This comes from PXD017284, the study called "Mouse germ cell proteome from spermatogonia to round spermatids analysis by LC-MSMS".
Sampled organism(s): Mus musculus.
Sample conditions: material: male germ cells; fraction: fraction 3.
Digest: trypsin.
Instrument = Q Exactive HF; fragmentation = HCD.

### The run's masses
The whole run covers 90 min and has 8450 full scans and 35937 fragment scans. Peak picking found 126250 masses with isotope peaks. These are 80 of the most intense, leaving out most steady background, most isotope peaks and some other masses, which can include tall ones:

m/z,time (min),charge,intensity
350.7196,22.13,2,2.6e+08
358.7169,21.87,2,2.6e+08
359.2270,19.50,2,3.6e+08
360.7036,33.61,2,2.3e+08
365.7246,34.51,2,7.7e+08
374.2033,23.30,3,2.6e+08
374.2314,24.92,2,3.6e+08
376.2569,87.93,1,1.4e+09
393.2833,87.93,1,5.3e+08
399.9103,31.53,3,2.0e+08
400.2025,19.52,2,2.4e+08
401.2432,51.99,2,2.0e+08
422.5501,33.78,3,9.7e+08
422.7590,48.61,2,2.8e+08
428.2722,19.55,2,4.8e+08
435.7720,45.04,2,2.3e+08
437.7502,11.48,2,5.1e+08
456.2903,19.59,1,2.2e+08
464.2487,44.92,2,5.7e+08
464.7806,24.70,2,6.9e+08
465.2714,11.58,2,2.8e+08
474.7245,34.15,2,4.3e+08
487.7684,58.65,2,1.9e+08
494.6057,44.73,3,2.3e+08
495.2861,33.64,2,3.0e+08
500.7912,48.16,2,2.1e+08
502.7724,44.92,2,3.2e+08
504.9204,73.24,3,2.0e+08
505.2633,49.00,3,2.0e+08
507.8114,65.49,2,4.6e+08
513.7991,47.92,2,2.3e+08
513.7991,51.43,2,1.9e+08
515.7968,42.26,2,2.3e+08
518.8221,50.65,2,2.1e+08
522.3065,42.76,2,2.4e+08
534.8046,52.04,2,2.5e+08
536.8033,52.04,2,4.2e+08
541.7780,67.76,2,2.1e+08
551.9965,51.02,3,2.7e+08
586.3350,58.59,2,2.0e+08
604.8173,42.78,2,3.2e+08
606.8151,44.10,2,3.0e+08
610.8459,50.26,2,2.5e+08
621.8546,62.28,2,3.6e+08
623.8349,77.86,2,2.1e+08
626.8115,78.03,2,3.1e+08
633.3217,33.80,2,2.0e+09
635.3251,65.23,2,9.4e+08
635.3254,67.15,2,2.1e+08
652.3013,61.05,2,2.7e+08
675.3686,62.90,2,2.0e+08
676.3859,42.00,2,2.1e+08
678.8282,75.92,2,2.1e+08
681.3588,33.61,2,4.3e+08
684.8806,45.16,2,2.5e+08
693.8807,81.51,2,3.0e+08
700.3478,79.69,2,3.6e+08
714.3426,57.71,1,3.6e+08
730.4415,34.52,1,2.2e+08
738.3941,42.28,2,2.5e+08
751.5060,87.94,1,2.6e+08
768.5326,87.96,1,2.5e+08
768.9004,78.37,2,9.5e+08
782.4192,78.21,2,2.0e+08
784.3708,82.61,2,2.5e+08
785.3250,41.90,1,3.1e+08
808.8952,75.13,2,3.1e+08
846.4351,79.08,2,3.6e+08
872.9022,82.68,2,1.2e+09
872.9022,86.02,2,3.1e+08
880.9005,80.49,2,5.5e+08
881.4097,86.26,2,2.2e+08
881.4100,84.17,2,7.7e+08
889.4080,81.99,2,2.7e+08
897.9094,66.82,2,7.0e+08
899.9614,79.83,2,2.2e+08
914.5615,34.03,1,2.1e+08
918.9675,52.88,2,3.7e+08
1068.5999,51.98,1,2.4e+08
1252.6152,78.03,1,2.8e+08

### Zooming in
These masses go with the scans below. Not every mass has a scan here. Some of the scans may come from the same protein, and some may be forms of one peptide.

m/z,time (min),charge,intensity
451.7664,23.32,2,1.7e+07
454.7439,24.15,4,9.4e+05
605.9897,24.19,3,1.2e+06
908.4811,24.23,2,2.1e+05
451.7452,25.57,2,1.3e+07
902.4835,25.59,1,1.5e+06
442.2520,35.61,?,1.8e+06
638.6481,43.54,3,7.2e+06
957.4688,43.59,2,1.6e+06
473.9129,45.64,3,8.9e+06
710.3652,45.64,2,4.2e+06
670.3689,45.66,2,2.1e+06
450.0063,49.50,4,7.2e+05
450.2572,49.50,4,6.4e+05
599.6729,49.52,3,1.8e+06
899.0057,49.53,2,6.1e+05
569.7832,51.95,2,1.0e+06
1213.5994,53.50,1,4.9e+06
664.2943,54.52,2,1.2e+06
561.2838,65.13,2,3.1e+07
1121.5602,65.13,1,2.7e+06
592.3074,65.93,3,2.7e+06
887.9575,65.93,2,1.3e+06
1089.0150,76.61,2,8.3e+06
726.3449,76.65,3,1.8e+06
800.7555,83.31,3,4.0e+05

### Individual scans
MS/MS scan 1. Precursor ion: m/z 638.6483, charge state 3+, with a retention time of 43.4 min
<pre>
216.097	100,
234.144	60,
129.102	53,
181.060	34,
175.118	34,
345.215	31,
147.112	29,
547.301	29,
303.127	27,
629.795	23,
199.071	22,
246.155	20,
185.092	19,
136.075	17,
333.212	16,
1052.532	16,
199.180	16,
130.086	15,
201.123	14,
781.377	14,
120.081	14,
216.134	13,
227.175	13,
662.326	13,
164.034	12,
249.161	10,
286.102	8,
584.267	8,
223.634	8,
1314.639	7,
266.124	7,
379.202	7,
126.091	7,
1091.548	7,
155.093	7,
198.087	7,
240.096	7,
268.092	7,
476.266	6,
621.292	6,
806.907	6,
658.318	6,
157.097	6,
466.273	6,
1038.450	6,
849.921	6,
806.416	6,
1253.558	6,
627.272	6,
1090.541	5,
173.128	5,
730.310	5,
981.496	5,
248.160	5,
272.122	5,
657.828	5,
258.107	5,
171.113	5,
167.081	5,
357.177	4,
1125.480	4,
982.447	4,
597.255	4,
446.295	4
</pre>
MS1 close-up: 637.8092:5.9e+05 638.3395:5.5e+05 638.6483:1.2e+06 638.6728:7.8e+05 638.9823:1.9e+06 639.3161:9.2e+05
Ion assignments:
147.112 → y1+
234.144 → y2+
333.212 → y3+
446.295 → y4+
1090.541 → y9+
1314.639 → y11+
657.828 → y11++
806.416 → y14++
849.921 → y15++
216.097 → b2+
303.127 → b3+
129.102 → y1-H2O+
130.086 → y1-NH3+
216.134 → y2-H2O+
198.087 → b2-H2O+
199.071 → b2-NH3+
286.102 → b3-NH3+
272.122 → int SPS
357.177 → int QVE
1091.548 → y9+ 13C
Candidate peptides:
  SQSPSISHC[Carbamidomethyl]QVEQLVSK [99%]
From: HORMA domain-containing protein 1 (Hormad1, Q9D5T7)

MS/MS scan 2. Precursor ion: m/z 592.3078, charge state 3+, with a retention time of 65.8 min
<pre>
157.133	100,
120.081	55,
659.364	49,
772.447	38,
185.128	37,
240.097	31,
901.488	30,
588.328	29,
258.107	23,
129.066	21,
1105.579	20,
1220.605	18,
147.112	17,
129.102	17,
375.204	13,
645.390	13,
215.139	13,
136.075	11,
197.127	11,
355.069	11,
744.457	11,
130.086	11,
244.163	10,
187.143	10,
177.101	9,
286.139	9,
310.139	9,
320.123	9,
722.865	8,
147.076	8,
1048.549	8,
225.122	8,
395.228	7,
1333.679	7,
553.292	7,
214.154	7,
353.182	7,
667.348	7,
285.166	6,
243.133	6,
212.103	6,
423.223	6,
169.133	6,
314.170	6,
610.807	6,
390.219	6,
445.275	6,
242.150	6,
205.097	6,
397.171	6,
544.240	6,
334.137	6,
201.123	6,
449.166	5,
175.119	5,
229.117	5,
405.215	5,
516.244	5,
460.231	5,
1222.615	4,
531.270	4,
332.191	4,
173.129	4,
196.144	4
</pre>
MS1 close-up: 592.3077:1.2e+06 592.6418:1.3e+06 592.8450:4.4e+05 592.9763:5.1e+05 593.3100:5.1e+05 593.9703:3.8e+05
Ion assignments:
147.112 → y1+
375.204 → y3+
588.328 → y5+
659.364 → y6+
772.447 → y7+
901.488 → y8+
1048.549 → y9+
1105.579 → y10+
553.292 → y10++
185.128 → b2+
314.170 → b3+
129.102 → y1-H2O+
130.086 → y1-NH3+
157.133 → a2+
129.066 → int AG
177.101 → int GF-CO
205.097 → int GF
214.154 → int QL-CO
215.139 → int LE-CO
225.122 → int LE-H2O
240.097 → int EQ-H2O
242.150 → int QL
243.133 → int LE
258.107 → int EQ
285.166 → int AGR
334.137 → int GFE
120.081 → Imm-F
Candidate peptides:
  ALEQLNGFELAGRPMK isolated at M+1 [90%]
Likely co-fragmented peptide: EPTLVTVLQGK, charge 2, m/z 592.84; its peaks: y3+ 332.191, y4+ 445.275, y6+ 645.390, y7+ 744.457

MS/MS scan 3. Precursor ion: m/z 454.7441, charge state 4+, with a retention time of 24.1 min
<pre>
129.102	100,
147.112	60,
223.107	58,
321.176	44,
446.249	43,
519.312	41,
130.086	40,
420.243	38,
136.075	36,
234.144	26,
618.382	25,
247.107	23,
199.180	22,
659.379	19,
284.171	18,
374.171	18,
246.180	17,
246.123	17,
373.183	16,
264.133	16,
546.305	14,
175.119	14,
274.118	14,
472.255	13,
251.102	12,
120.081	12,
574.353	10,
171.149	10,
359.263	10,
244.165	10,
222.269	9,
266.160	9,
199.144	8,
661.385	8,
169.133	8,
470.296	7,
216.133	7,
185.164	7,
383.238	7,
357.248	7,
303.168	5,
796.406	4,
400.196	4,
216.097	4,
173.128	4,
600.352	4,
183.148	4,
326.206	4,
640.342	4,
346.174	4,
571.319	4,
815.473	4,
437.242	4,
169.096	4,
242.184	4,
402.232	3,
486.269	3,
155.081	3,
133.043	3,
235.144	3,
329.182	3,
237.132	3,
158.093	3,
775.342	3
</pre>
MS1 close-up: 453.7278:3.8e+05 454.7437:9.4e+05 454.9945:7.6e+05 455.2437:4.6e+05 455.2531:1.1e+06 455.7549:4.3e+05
Ion assignments:
147.112 → y1+
246.180 → y2+
359.263 → y3+
244.165 → y4++
574.353 → y5+
661.385 → y6+
129.102 → y1-H2O+
130.086 → y1-NH3+
470.296 → y4-NH3+
169.133 → b3-H2O++
234.144 → b4-NH3++
199.180 → a2+
329.182 → int SQL
133.043 → Imm-C(cam)
Candidate peptides:
  ILKEDKNC[Carbamidomethyl]PGSSQLVK [90%]
From: HORMA domain-containing protein 1 (Hormad1, Q9D5T7)

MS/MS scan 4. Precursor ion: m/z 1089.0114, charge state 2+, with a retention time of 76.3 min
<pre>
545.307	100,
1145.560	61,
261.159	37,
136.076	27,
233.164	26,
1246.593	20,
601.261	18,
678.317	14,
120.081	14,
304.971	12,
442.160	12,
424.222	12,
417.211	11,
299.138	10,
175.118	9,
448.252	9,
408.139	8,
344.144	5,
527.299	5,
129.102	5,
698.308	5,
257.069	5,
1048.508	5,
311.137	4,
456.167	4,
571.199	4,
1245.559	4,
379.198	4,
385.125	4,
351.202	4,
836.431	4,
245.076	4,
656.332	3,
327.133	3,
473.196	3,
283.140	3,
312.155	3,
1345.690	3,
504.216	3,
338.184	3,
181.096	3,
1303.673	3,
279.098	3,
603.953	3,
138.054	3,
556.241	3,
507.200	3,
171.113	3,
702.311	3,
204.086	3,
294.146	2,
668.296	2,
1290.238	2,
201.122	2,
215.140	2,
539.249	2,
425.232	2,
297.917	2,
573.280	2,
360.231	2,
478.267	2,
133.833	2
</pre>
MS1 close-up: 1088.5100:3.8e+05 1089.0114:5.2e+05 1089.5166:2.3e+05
Ion assignments:
351.202 → y3+
448.252 → y4+
545.307 → y5+
836.431 → y7+
1048.508 → y9+
1145.560 → y10+
573.280 → y10++
261.159 → b2+
424.222 → b3+
702.311 → b5+
129.102 → y1-H2O+
656.332 → y6-NH3+
233.164 → a2+
201.122 → int VT
245.076 → int DE
279.098 → int YD
299.138 → int YY-CO
311.137 → int FY
327.133 → int YY
344.144 → int DEV
408.139 → int YDE
442.160 → int YYD
571.199 → int YYDE
601.261 → int PPDYQ
698.308 → int PPDYQP
120.081 → Imm-F
136.076 → Imm-Y
Candidate peptides:
  LFYYDEVTPPDYQPPGFK isolated at M+1 [99%]
From: HORMA domain-containing protein 1 (Hormad1, Q9D5T7)

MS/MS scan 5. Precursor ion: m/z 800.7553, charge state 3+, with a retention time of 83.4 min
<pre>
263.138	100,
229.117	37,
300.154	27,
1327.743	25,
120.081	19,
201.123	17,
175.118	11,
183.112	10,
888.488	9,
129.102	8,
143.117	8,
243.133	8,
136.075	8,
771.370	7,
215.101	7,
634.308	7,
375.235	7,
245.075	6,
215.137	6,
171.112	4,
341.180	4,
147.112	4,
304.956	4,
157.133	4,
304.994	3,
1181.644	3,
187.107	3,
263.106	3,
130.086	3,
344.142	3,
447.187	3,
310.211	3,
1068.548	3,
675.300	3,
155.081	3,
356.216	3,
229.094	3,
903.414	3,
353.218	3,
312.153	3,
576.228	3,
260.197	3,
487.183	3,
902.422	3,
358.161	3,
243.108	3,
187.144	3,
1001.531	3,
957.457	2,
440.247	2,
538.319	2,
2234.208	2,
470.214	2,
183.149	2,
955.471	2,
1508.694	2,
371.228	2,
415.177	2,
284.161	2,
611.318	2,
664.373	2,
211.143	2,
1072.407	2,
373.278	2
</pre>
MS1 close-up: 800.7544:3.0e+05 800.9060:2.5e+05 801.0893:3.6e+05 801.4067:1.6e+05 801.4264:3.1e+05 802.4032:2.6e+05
Ion assignments:
147.112 → y1+
260.197 → y2+
373.278 → y3+
187.144 → y3++
888.488 → y8+
1327.743 → y12+
664.373 → y12++
1001.531 → y18++
229.117 → b2+
300.154 → b3+
903.414 → b8+
129.102 → y1-H2O+
130.086 → y1-NH3+
201.123 → a2+
312.153 → int VPD
341.180 → int PDK
344.142 → int VED
358.161 → int EDL
440.247 → int VPDK
447.187 → int DLM[Oxidation]A
Candidate peptides:
  LDAVEDLM[Oxidation]AVPDKVTEVADLLK [90%]
From: DNA mismatch repair protein Msh6 (Msh6, P54276)

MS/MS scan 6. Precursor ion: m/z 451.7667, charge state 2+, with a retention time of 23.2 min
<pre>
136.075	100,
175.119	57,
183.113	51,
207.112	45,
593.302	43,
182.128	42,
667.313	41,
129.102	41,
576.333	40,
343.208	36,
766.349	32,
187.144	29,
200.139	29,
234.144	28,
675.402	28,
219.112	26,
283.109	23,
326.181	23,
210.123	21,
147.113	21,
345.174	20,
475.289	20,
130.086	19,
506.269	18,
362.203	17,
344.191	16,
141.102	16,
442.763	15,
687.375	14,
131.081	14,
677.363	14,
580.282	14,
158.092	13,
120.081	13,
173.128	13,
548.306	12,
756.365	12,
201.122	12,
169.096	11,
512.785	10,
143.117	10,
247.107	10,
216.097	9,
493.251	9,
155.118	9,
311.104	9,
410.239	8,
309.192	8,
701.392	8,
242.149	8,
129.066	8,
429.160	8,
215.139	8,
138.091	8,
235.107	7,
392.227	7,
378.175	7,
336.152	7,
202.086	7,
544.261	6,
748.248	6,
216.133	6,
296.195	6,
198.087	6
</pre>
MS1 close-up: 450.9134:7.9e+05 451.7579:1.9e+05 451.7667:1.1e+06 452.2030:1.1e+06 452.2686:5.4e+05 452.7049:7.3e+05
Ion assignments:
147.113 → y1+
234.144 → y2+
362.203 → y3+
475.289 → y4+
576.333 → y5+
675.402 → y6+
129.102 → y1-H2O+
130.086 → y1-NH3+
216.133 → y2-H2O+
344.191 → y3-H2O+
345.174 → y3-NH3+
210.123 → b2-H2O+
309.192 → b3-H2O+
410.239 → b4-H2O+
200.139 → a2+
442.763 → precursor-H2O++
Candidate peptides:
  QVVTLQSK [99%]
From: DNA mismatch repair protein Msh6 (Msh6, P54276)
Likely co-fragmented peptide: M[Oxidation]YSYPAR, charge 2, m/z 452.20; its peaks: y1+ 175.119, b2+ 311.104, y3+ 343.208, y4+ 506.269, y5+ 593.302, y6+ 756.365

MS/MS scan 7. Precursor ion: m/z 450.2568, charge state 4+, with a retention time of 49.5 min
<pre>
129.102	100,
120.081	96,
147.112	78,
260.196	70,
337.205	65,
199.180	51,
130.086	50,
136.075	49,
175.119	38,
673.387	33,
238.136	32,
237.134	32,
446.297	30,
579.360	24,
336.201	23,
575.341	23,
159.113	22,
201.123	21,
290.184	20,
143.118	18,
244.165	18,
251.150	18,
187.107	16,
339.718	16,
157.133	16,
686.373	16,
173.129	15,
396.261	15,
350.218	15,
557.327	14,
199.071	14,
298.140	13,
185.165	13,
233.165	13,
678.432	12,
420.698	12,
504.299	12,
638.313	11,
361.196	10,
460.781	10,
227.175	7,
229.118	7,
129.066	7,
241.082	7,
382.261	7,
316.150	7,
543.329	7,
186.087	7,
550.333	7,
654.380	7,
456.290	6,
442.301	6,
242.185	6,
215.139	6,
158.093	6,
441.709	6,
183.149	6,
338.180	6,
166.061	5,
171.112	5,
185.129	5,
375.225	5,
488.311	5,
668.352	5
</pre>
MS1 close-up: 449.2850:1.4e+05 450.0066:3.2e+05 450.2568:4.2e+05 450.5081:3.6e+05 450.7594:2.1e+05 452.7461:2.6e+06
Ion assignments:
147.112 → y1+
260.196 → y2+
446.297 → y4+
575.341 → y5+
442.301 → b4+
579.360 → b5+
290.184 → b5++
678.432 → b6+
339.718 → b6++
396.261 → b7++
460.781 → b8++
504.299 → b9++
129.102 → y1-H2O+
130.086 → y1-NH3+
242.185 → y2-H2O+
215.139 → y4-NH3++
557.327 → y5-H2O+
686.373 → y6-NH3+
298.140 → int ESV-H2O
316.150 → int ESV
350.218 → int VLH
Candidate peptides:
  KTVLHVLESSQESVLK isolated at M+1 [99%]
From: HORMA domain-containing protein 1 (Hormad1, Q9D5T7)

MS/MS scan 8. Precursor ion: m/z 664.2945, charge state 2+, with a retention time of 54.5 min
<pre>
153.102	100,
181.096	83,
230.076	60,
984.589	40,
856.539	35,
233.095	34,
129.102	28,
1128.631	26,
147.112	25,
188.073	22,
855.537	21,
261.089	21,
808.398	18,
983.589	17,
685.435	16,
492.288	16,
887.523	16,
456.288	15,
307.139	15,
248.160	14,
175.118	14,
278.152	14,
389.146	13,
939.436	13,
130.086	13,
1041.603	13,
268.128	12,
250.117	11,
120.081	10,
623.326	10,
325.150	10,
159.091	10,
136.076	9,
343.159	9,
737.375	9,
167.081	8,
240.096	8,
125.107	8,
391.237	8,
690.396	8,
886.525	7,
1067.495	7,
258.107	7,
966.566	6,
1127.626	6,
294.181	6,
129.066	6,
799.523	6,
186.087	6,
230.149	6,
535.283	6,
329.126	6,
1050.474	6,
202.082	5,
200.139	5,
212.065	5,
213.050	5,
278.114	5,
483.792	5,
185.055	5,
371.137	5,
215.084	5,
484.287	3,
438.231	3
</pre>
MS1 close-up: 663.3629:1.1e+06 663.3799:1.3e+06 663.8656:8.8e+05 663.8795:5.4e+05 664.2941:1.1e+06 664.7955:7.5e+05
Ion assignments:
147.112 → y1+
278.152 → y2+
391.237 → y3+
492.288 → y4+
623.326 → y5+
737.375 → y6+
808.398 → y7+
939.436 → y8+
1067.495 → y9+
261.089 → b2+
389.146 → b3+
129.102 → y1-H2O+
130.086 → y1-NH3+
1050.474 → y9-NH3+
371.137 → b3-H2O+
233.095 → a2+
Candidate peptides:
  MEQMANMTLMK [99%]
From: Testis-specific gene 10 protein (Tsga10, Q6NY15)

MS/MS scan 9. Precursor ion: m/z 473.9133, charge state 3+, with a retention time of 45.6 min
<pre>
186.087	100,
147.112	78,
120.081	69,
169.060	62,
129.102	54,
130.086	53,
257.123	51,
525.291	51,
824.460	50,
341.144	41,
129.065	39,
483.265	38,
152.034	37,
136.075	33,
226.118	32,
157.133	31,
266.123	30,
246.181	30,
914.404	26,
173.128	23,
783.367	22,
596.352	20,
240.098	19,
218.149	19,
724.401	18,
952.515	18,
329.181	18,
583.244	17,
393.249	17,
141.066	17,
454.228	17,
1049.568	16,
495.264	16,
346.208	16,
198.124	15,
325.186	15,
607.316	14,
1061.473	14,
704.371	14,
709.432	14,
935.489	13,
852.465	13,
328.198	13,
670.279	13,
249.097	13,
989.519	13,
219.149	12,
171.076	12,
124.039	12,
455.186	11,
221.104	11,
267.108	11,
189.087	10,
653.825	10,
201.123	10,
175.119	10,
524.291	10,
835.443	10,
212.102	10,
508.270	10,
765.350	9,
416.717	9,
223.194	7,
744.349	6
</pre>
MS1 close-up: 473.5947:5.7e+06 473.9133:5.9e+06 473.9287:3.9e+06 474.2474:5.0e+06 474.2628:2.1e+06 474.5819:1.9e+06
Ion assignments:
147.112 → y1+
246.181 → y2+
393.249 → y3+
524.291 → y4+
724.401 → y6+
852.465 → y7+
989.519 → y8+
495.264 → y8++
653.825 → y11++
201.123 → b2+
783.367 → b7+
129.102 → y1-H2O+
130.086 → y1-NH3+
835.443 → y7-NH3+
765.350 → b7-H2O+
173.128 → a2+
329.181 → int QSL
455.186 → int STEH
120.081 → Imm-F
Candidate peptides:
  ISTEHQSLMFVK [99%]
From: HORMA domain-containing protein 1 (Hormad1, Q9D5T7)
Likely co-fragmented peptide: GQALPQDLLHQAK, charge 3, m/z 473.60; its peaks: b2+ 186.087, y2+ 218.149, b3+ 257.123, y3+ 346.208, y4+ 483.265, y5+ 596.352, y6+ 709.432, y7+ 824.460, y8+ 952.515, y9+ 1049.568

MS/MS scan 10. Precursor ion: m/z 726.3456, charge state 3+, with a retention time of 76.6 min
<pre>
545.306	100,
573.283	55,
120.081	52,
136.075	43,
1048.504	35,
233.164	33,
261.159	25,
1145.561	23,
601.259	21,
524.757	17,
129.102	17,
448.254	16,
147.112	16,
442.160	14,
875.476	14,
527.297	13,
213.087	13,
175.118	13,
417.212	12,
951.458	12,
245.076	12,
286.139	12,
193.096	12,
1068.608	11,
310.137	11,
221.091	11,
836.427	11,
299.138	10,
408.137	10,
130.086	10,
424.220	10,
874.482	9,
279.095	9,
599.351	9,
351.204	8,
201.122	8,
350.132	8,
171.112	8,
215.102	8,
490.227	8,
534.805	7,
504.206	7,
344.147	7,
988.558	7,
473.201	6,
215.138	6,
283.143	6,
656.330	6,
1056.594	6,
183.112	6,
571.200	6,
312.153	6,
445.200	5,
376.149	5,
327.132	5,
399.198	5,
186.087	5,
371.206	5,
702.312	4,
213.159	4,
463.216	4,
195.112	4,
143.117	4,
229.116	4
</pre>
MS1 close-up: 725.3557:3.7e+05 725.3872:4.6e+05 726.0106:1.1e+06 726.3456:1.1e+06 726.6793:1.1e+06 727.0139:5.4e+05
Ion assignments:
147.112 → y1+
351.204 → y3+
448.254 → y4+
545.306 → y5+
836.427 → y7+
951.458 → y8+
1048.504 → y9+
524.757 → y9++
1145.561 → y10+
573.283 → y10++
261.159 → b2+
424.220 → b3+
702.312 → b5+
129.102 → y1-H2O+
130.086 → y1-NH3+
233.164 → a2+
183.112 → int VT-H2O
195.112 → int PP
201.122 → int VT
213.087 → int PD
229.116 → int EV
245.076 → int DE
279.095 → int YD
299.138 → int YY-CO
310.137 → int PPD
327.132 → int YY
376.149 → int PDY
399.198 → int PPGF
408.137 → int YDE
442.160 → int YYD
473.201 → int PPDY
504.206 → int PDYQ
571.200 → int YYDE
601.259 → int PPDYQ
120.081 → Imm-F
136.075 → Imm-Y
Candidate peptides:
  LFYYDEVTPPDYQPPGFK isolated at M+1 [99%]
From: HORMA domain-containing protein 1 (Hormad1, Q9D5T7)

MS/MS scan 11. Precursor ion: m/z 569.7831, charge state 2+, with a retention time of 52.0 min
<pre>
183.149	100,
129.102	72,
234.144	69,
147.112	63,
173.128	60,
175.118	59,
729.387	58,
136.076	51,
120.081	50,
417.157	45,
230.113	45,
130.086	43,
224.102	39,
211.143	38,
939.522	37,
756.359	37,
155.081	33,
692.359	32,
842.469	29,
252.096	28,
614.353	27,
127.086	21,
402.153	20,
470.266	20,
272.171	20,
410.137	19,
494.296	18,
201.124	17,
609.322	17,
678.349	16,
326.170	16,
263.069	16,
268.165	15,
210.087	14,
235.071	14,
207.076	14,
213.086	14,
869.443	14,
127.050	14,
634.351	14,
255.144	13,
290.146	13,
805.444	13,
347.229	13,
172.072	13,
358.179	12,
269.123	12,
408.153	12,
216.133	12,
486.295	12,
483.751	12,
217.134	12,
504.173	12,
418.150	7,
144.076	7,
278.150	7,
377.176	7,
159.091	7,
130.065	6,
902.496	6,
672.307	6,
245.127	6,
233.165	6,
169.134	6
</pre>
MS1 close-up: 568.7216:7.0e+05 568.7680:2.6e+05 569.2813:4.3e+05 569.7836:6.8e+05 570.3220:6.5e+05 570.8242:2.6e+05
Ion assignments:
147.112 → y1+
234.144 → y2+
347.229 → y3+
494.296 → y4+
609.322 → y5+
756.359 → y6+
869.443 → y7+
483.751 → y8++
172.072 → b2+
269.123 → b3+
129.102 → y1-H2O+
130.086 → y1-NH3+
216.133 → y2-H2O+
692.359 → y6-CH4SO+
805.444 → y7-CH4SO+
902.496 → y8-CH4SO+
252.096 → b3-NH3+
144.076 → a2+
268.165 → int GPI
358.179 → int PIM[Oxidation]
410.137 → int M[Oxidation]DF
120.081 → Imm-F
Candidate peptides:
  NGPIM[Oxidation]DFISK isolated at M+1 [99%]
From: HORMA domain-containing protein 1 (Hormad1, Q9D5T7)

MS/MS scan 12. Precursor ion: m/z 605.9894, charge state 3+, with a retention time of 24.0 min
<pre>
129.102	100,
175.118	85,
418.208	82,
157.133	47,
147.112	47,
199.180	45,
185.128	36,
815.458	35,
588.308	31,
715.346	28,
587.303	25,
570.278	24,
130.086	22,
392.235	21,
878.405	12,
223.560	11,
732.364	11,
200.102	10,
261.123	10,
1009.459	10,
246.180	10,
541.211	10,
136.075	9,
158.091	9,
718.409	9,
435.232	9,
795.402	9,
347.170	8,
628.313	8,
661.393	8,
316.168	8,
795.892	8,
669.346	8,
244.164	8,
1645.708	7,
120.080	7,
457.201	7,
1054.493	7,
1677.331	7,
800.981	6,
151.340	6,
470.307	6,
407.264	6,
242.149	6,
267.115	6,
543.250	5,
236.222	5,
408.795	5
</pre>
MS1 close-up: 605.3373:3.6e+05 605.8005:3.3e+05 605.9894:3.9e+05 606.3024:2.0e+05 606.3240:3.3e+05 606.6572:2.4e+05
Same neutral mass as scan 3, at another charge and at about the same time. Shared peaks include scan 3's y1+, y2+, y4++ and y6+.
Ion assignments:
147.112 → y1+
246.180 → y2+
244.164 → y4++
661.393 → y6+
718.409 → y7+
815.458 → y8+
795.402 → y14++
129.102 → y1-H2O+
130.086 → y1-NH3+
199.180 → a2+
457.201 → int PGSSQ
Candidate peptides:
  ILKEDKNC[Carbamidomethyl]PGSSQLVK [90%]
From: HORMA domain-containing protein 1 (Hormad1, Q9D5T7)

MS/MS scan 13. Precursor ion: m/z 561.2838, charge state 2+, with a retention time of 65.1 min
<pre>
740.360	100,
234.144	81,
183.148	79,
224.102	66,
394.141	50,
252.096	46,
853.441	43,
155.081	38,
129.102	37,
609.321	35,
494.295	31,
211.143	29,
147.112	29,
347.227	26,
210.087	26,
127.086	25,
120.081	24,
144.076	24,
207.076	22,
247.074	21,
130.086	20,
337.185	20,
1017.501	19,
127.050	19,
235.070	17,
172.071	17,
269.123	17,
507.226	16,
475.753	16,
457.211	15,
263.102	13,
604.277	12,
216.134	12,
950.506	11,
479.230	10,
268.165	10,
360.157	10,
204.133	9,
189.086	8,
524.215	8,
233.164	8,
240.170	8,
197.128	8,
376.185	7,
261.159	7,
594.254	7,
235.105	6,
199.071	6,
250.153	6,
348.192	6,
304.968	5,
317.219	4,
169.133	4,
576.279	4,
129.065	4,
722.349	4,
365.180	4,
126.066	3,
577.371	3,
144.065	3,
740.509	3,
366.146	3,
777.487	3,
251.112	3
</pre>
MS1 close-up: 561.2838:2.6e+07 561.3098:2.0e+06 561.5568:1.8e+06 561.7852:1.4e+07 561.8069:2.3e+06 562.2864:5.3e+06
Ion assignments:
147.112 → y1+
234.144 → y2+
347.227 → y3+
494.295 → y4+
609.321 → y5+
740.360 → y6+
853.441 → y7+
950.506 → y8+
475.753 → y8++
172.071 → b2+
269.123 → b3+
129.102 → y1-H2O+
130.086 → y1-NH3+
216.134 → y2-H2O+
722.349 → y6-H2O+
251.112 → b3-H2O+
252.096 → b3-NH3+
365.180 → b4-NH3+
144.076 → a2+
127.086 → int GP-CO
155.081 → int GP
183.148 → int PI-CO
211.143 → int PI
233.164 → int FI-CO
235.105 → int DF-CO
247.074 → int MD
261.159 → int FI
263.102 → int DF
268.165 → int GPI
348.192 → int FIS
360.157 → int IMD
376.185 → int DFI
394.141 → int MDF
457.211 → int PIMD
507.226 → int IMDF
604.277 → int PIMDF
120.081 → Imm-F
Candidate peptides:
  NGPIMDFISK [99%]
From: HORMA domain-containing protein 1 (Hormad1, Q9D5T7)

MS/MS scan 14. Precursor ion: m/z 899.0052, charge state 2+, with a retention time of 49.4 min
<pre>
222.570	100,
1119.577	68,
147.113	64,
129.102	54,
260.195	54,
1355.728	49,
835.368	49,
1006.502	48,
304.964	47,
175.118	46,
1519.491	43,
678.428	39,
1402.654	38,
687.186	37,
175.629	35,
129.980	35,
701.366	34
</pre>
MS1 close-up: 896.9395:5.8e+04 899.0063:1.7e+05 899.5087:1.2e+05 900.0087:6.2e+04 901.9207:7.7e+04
Ion assignments:
147.113 → y1+
260.195 → y2+
1006.502 → y9+
1119.577 → y10+
1355.728 → y12+
678.428 → b6+
129.102 → y1-H2O+
Candidate peptides:
  KTVLHVLESSQESVLK [90%]
From: HORMA domain-containing protein 1 (Hormad1, Q9D5T7)

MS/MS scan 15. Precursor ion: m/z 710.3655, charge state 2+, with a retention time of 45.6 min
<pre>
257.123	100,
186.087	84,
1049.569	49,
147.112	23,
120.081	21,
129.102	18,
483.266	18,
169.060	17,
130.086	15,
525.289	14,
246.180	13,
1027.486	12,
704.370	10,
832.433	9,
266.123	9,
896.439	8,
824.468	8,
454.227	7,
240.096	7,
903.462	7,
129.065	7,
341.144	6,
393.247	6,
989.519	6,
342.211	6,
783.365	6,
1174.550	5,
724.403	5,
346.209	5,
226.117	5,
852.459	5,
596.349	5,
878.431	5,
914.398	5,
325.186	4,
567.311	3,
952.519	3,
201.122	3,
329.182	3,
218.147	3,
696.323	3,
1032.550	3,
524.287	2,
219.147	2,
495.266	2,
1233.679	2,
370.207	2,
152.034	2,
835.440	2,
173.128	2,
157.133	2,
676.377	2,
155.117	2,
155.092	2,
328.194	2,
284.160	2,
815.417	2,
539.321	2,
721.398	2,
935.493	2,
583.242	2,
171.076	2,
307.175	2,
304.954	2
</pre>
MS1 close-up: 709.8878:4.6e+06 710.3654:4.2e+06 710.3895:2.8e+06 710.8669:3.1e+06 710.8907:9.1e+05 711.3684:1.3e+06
The same neutral mass as scan 9, in a different charge state and at about the same time. Recurring here: that scan's y1+, y2+, y3+, y4+, y6+, y7+, y8+ and y8++.
Ion assignments:
147.112 → y1+
246.180 → y2+
393.247 → y3+
524.287 → y4+
724.403 → y6+
852.459 → y7+
989.519 → y8+
495.266 → y8++
201.122 → b2+
696.323 → b6+
783.365 → b7+
896.439 → b8+
1027.486 → b9+
1174.550 → b10+
129.102 → y1-H2O+
130.086 → y1-NH3+
835.440 → y7-NH3+
284.160 → b3-H2O+
878.431 → b8-H2O+
173.128 → a2+
329.182 → int QSL
120.081 → Imm-F
Candidate peptides:
  ISTEHQSLMFVK [99%]
From: HORMA domain-containing protein 1 (Hormad1, Q9D5T7)
Likely co-fragmented peptide: GQALPQDLLHQAK, charge 2, m/z 709.89; its peaks: b2+ 186.087, y2+ 218.147, b3+ 257.123, y3+ 346.209, b4+ 370.207, y4+ 483.266, y5+ 596.349, y8+ 952.519, y9+ 1049.569

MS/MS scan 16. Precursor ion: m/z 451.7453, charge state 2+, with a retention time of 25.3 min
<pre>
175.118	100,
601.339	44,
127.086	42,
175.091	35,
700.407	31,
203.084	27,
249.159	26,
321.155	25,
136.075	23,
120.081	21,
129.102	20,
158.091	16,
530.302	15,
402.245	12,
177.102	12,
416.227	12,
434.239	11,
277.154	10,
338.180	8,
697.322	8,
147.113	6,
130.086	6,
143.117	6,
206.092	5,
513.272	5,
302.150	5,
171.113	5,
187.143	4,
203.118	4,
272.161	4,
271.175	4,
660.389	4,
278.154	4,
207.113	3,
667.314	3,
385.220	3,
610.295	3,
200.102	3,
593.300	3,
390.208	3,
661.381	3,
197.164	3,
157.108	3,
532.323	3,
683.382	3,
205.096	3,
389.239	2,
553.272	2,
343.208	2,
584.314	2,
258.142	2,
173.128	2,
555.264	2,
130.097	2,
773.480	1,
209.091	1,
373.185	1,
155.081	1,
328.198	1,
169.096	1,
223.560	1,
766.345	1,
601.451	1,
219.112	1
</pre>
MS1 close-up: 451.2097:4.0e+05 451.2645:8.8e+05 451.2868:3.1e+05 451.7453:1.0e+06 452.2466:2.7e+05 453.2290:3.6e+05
Ion assignments:
175.118 → y1+
402.245 → y4+
530.302 → y5+
601.339 → y6+
700.407 → y7+
416.227 → y8++
203.084 → b2+
302.150 → b3+
373.185 → b4+
157.108 → y1-H2O+
158.091 → y1-NH3+
271.175 → y2-NH3+
328.198 → y3-NH3+
385.220 → y4-NH3+
513.272 → y5-NH3+
584.314 → y6-NH3+
683.382 → y7-NH3+
175.091 → a2+
143.117 → int VA-CO
171.113 → int VA
200.102 → int AQ
Candidate peptides:
  AMVAQGGLR [99%]
From: DNA mismatch repair protein Msh6 (Msh6, P54276)

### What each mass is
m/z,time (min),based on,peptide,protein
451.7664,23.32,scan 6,QVVTLQSK,Msh6
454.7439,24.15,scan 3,ILKEDKNC[Carbamidomethyl]PGSSQLVK,Hormad1
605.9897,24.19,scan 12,ILKEDKNC[Carbamidomethyl]PGSSQLVK,Hormad1
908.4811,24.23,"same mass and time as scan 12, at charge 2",ILKEDKNC[Carbamidomethyl]PGSSQLVK,Hormad1
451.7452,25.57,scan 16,AMVAQGGLR,Msh6
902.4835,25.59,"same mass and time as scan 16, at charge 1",AMVAQGGLR,Msh6
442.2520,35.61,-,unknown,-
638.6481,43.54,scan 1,SQSPSISHC[Carbamidomethyl]QVEQLVSK,Hormad1
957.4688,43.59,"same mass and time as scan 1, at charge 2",SQSPSISHC[Carbamidomethyl]QVEQLVSK,Hormad1
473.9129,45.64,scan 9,ISTEHQSLMFVK,Hormad1
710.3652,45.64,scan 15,ISTEHQSLMFVK,Hormad1
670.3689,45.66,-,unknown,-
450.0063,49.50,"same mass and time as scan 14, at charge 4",KTVLHVLESSQESVLK,Hormad1
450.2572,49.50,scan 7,KTVLHVLESSQESVLK isolated at M+1,Hormad1
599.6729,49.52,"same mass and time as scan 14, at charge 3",KTVLHVLESSQESVLK,Hormad1
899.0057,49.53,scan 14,KTVLHVLESSQESVLK,Hormad1
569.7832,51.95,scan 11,NGPIM[Oxidation]DFISK isolated at M+1,Hormad1
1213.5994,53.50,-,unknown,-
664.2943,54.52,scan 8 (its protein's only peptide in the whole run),MEQMANMTLMK,Tsga10 (rests on one peptide)
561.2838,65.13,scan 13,NGPIMDFISK,Hormad1
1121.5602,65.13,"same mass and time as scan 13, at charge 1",NGPIMDFISK,Hormad1
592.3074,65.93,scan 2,ALEQLNGFELAGRPMK isolated at M+1,-
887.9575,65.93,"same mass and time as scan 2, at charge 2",ALEQLNGFELAGRPMK isolated at M+1,-
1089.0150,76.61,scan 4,LFYYDEVTPPDYQPPGFK isolated at M+1,Hormad1
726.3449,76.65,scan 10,LFYYDEVTPPDYQPPGFK isolated at M+1,Hormad1
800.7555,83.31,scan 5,LDAVEDLM[Oxidation]AVPDKVTEVADLLK,Msh6

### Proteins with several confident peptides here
- Scans 1, 3, 4, 7, 9, 10, 11, 12, 13, 14 and 15: 6 peptides of HORMA domain-containing protein 1 (Hormad1, Q9D5T7). These scans cover residues 21-32, 66-81, 125-134, 178-195, 305-321 and 366-381 of its 392 residues.
- Scans 5, 6 and 16: 3 peptides of DNA mismatch repair protein Msh6 (Msh6, P54276). These scans cover residues 303-311, 789-810 and 886-893 of its 1358 residues.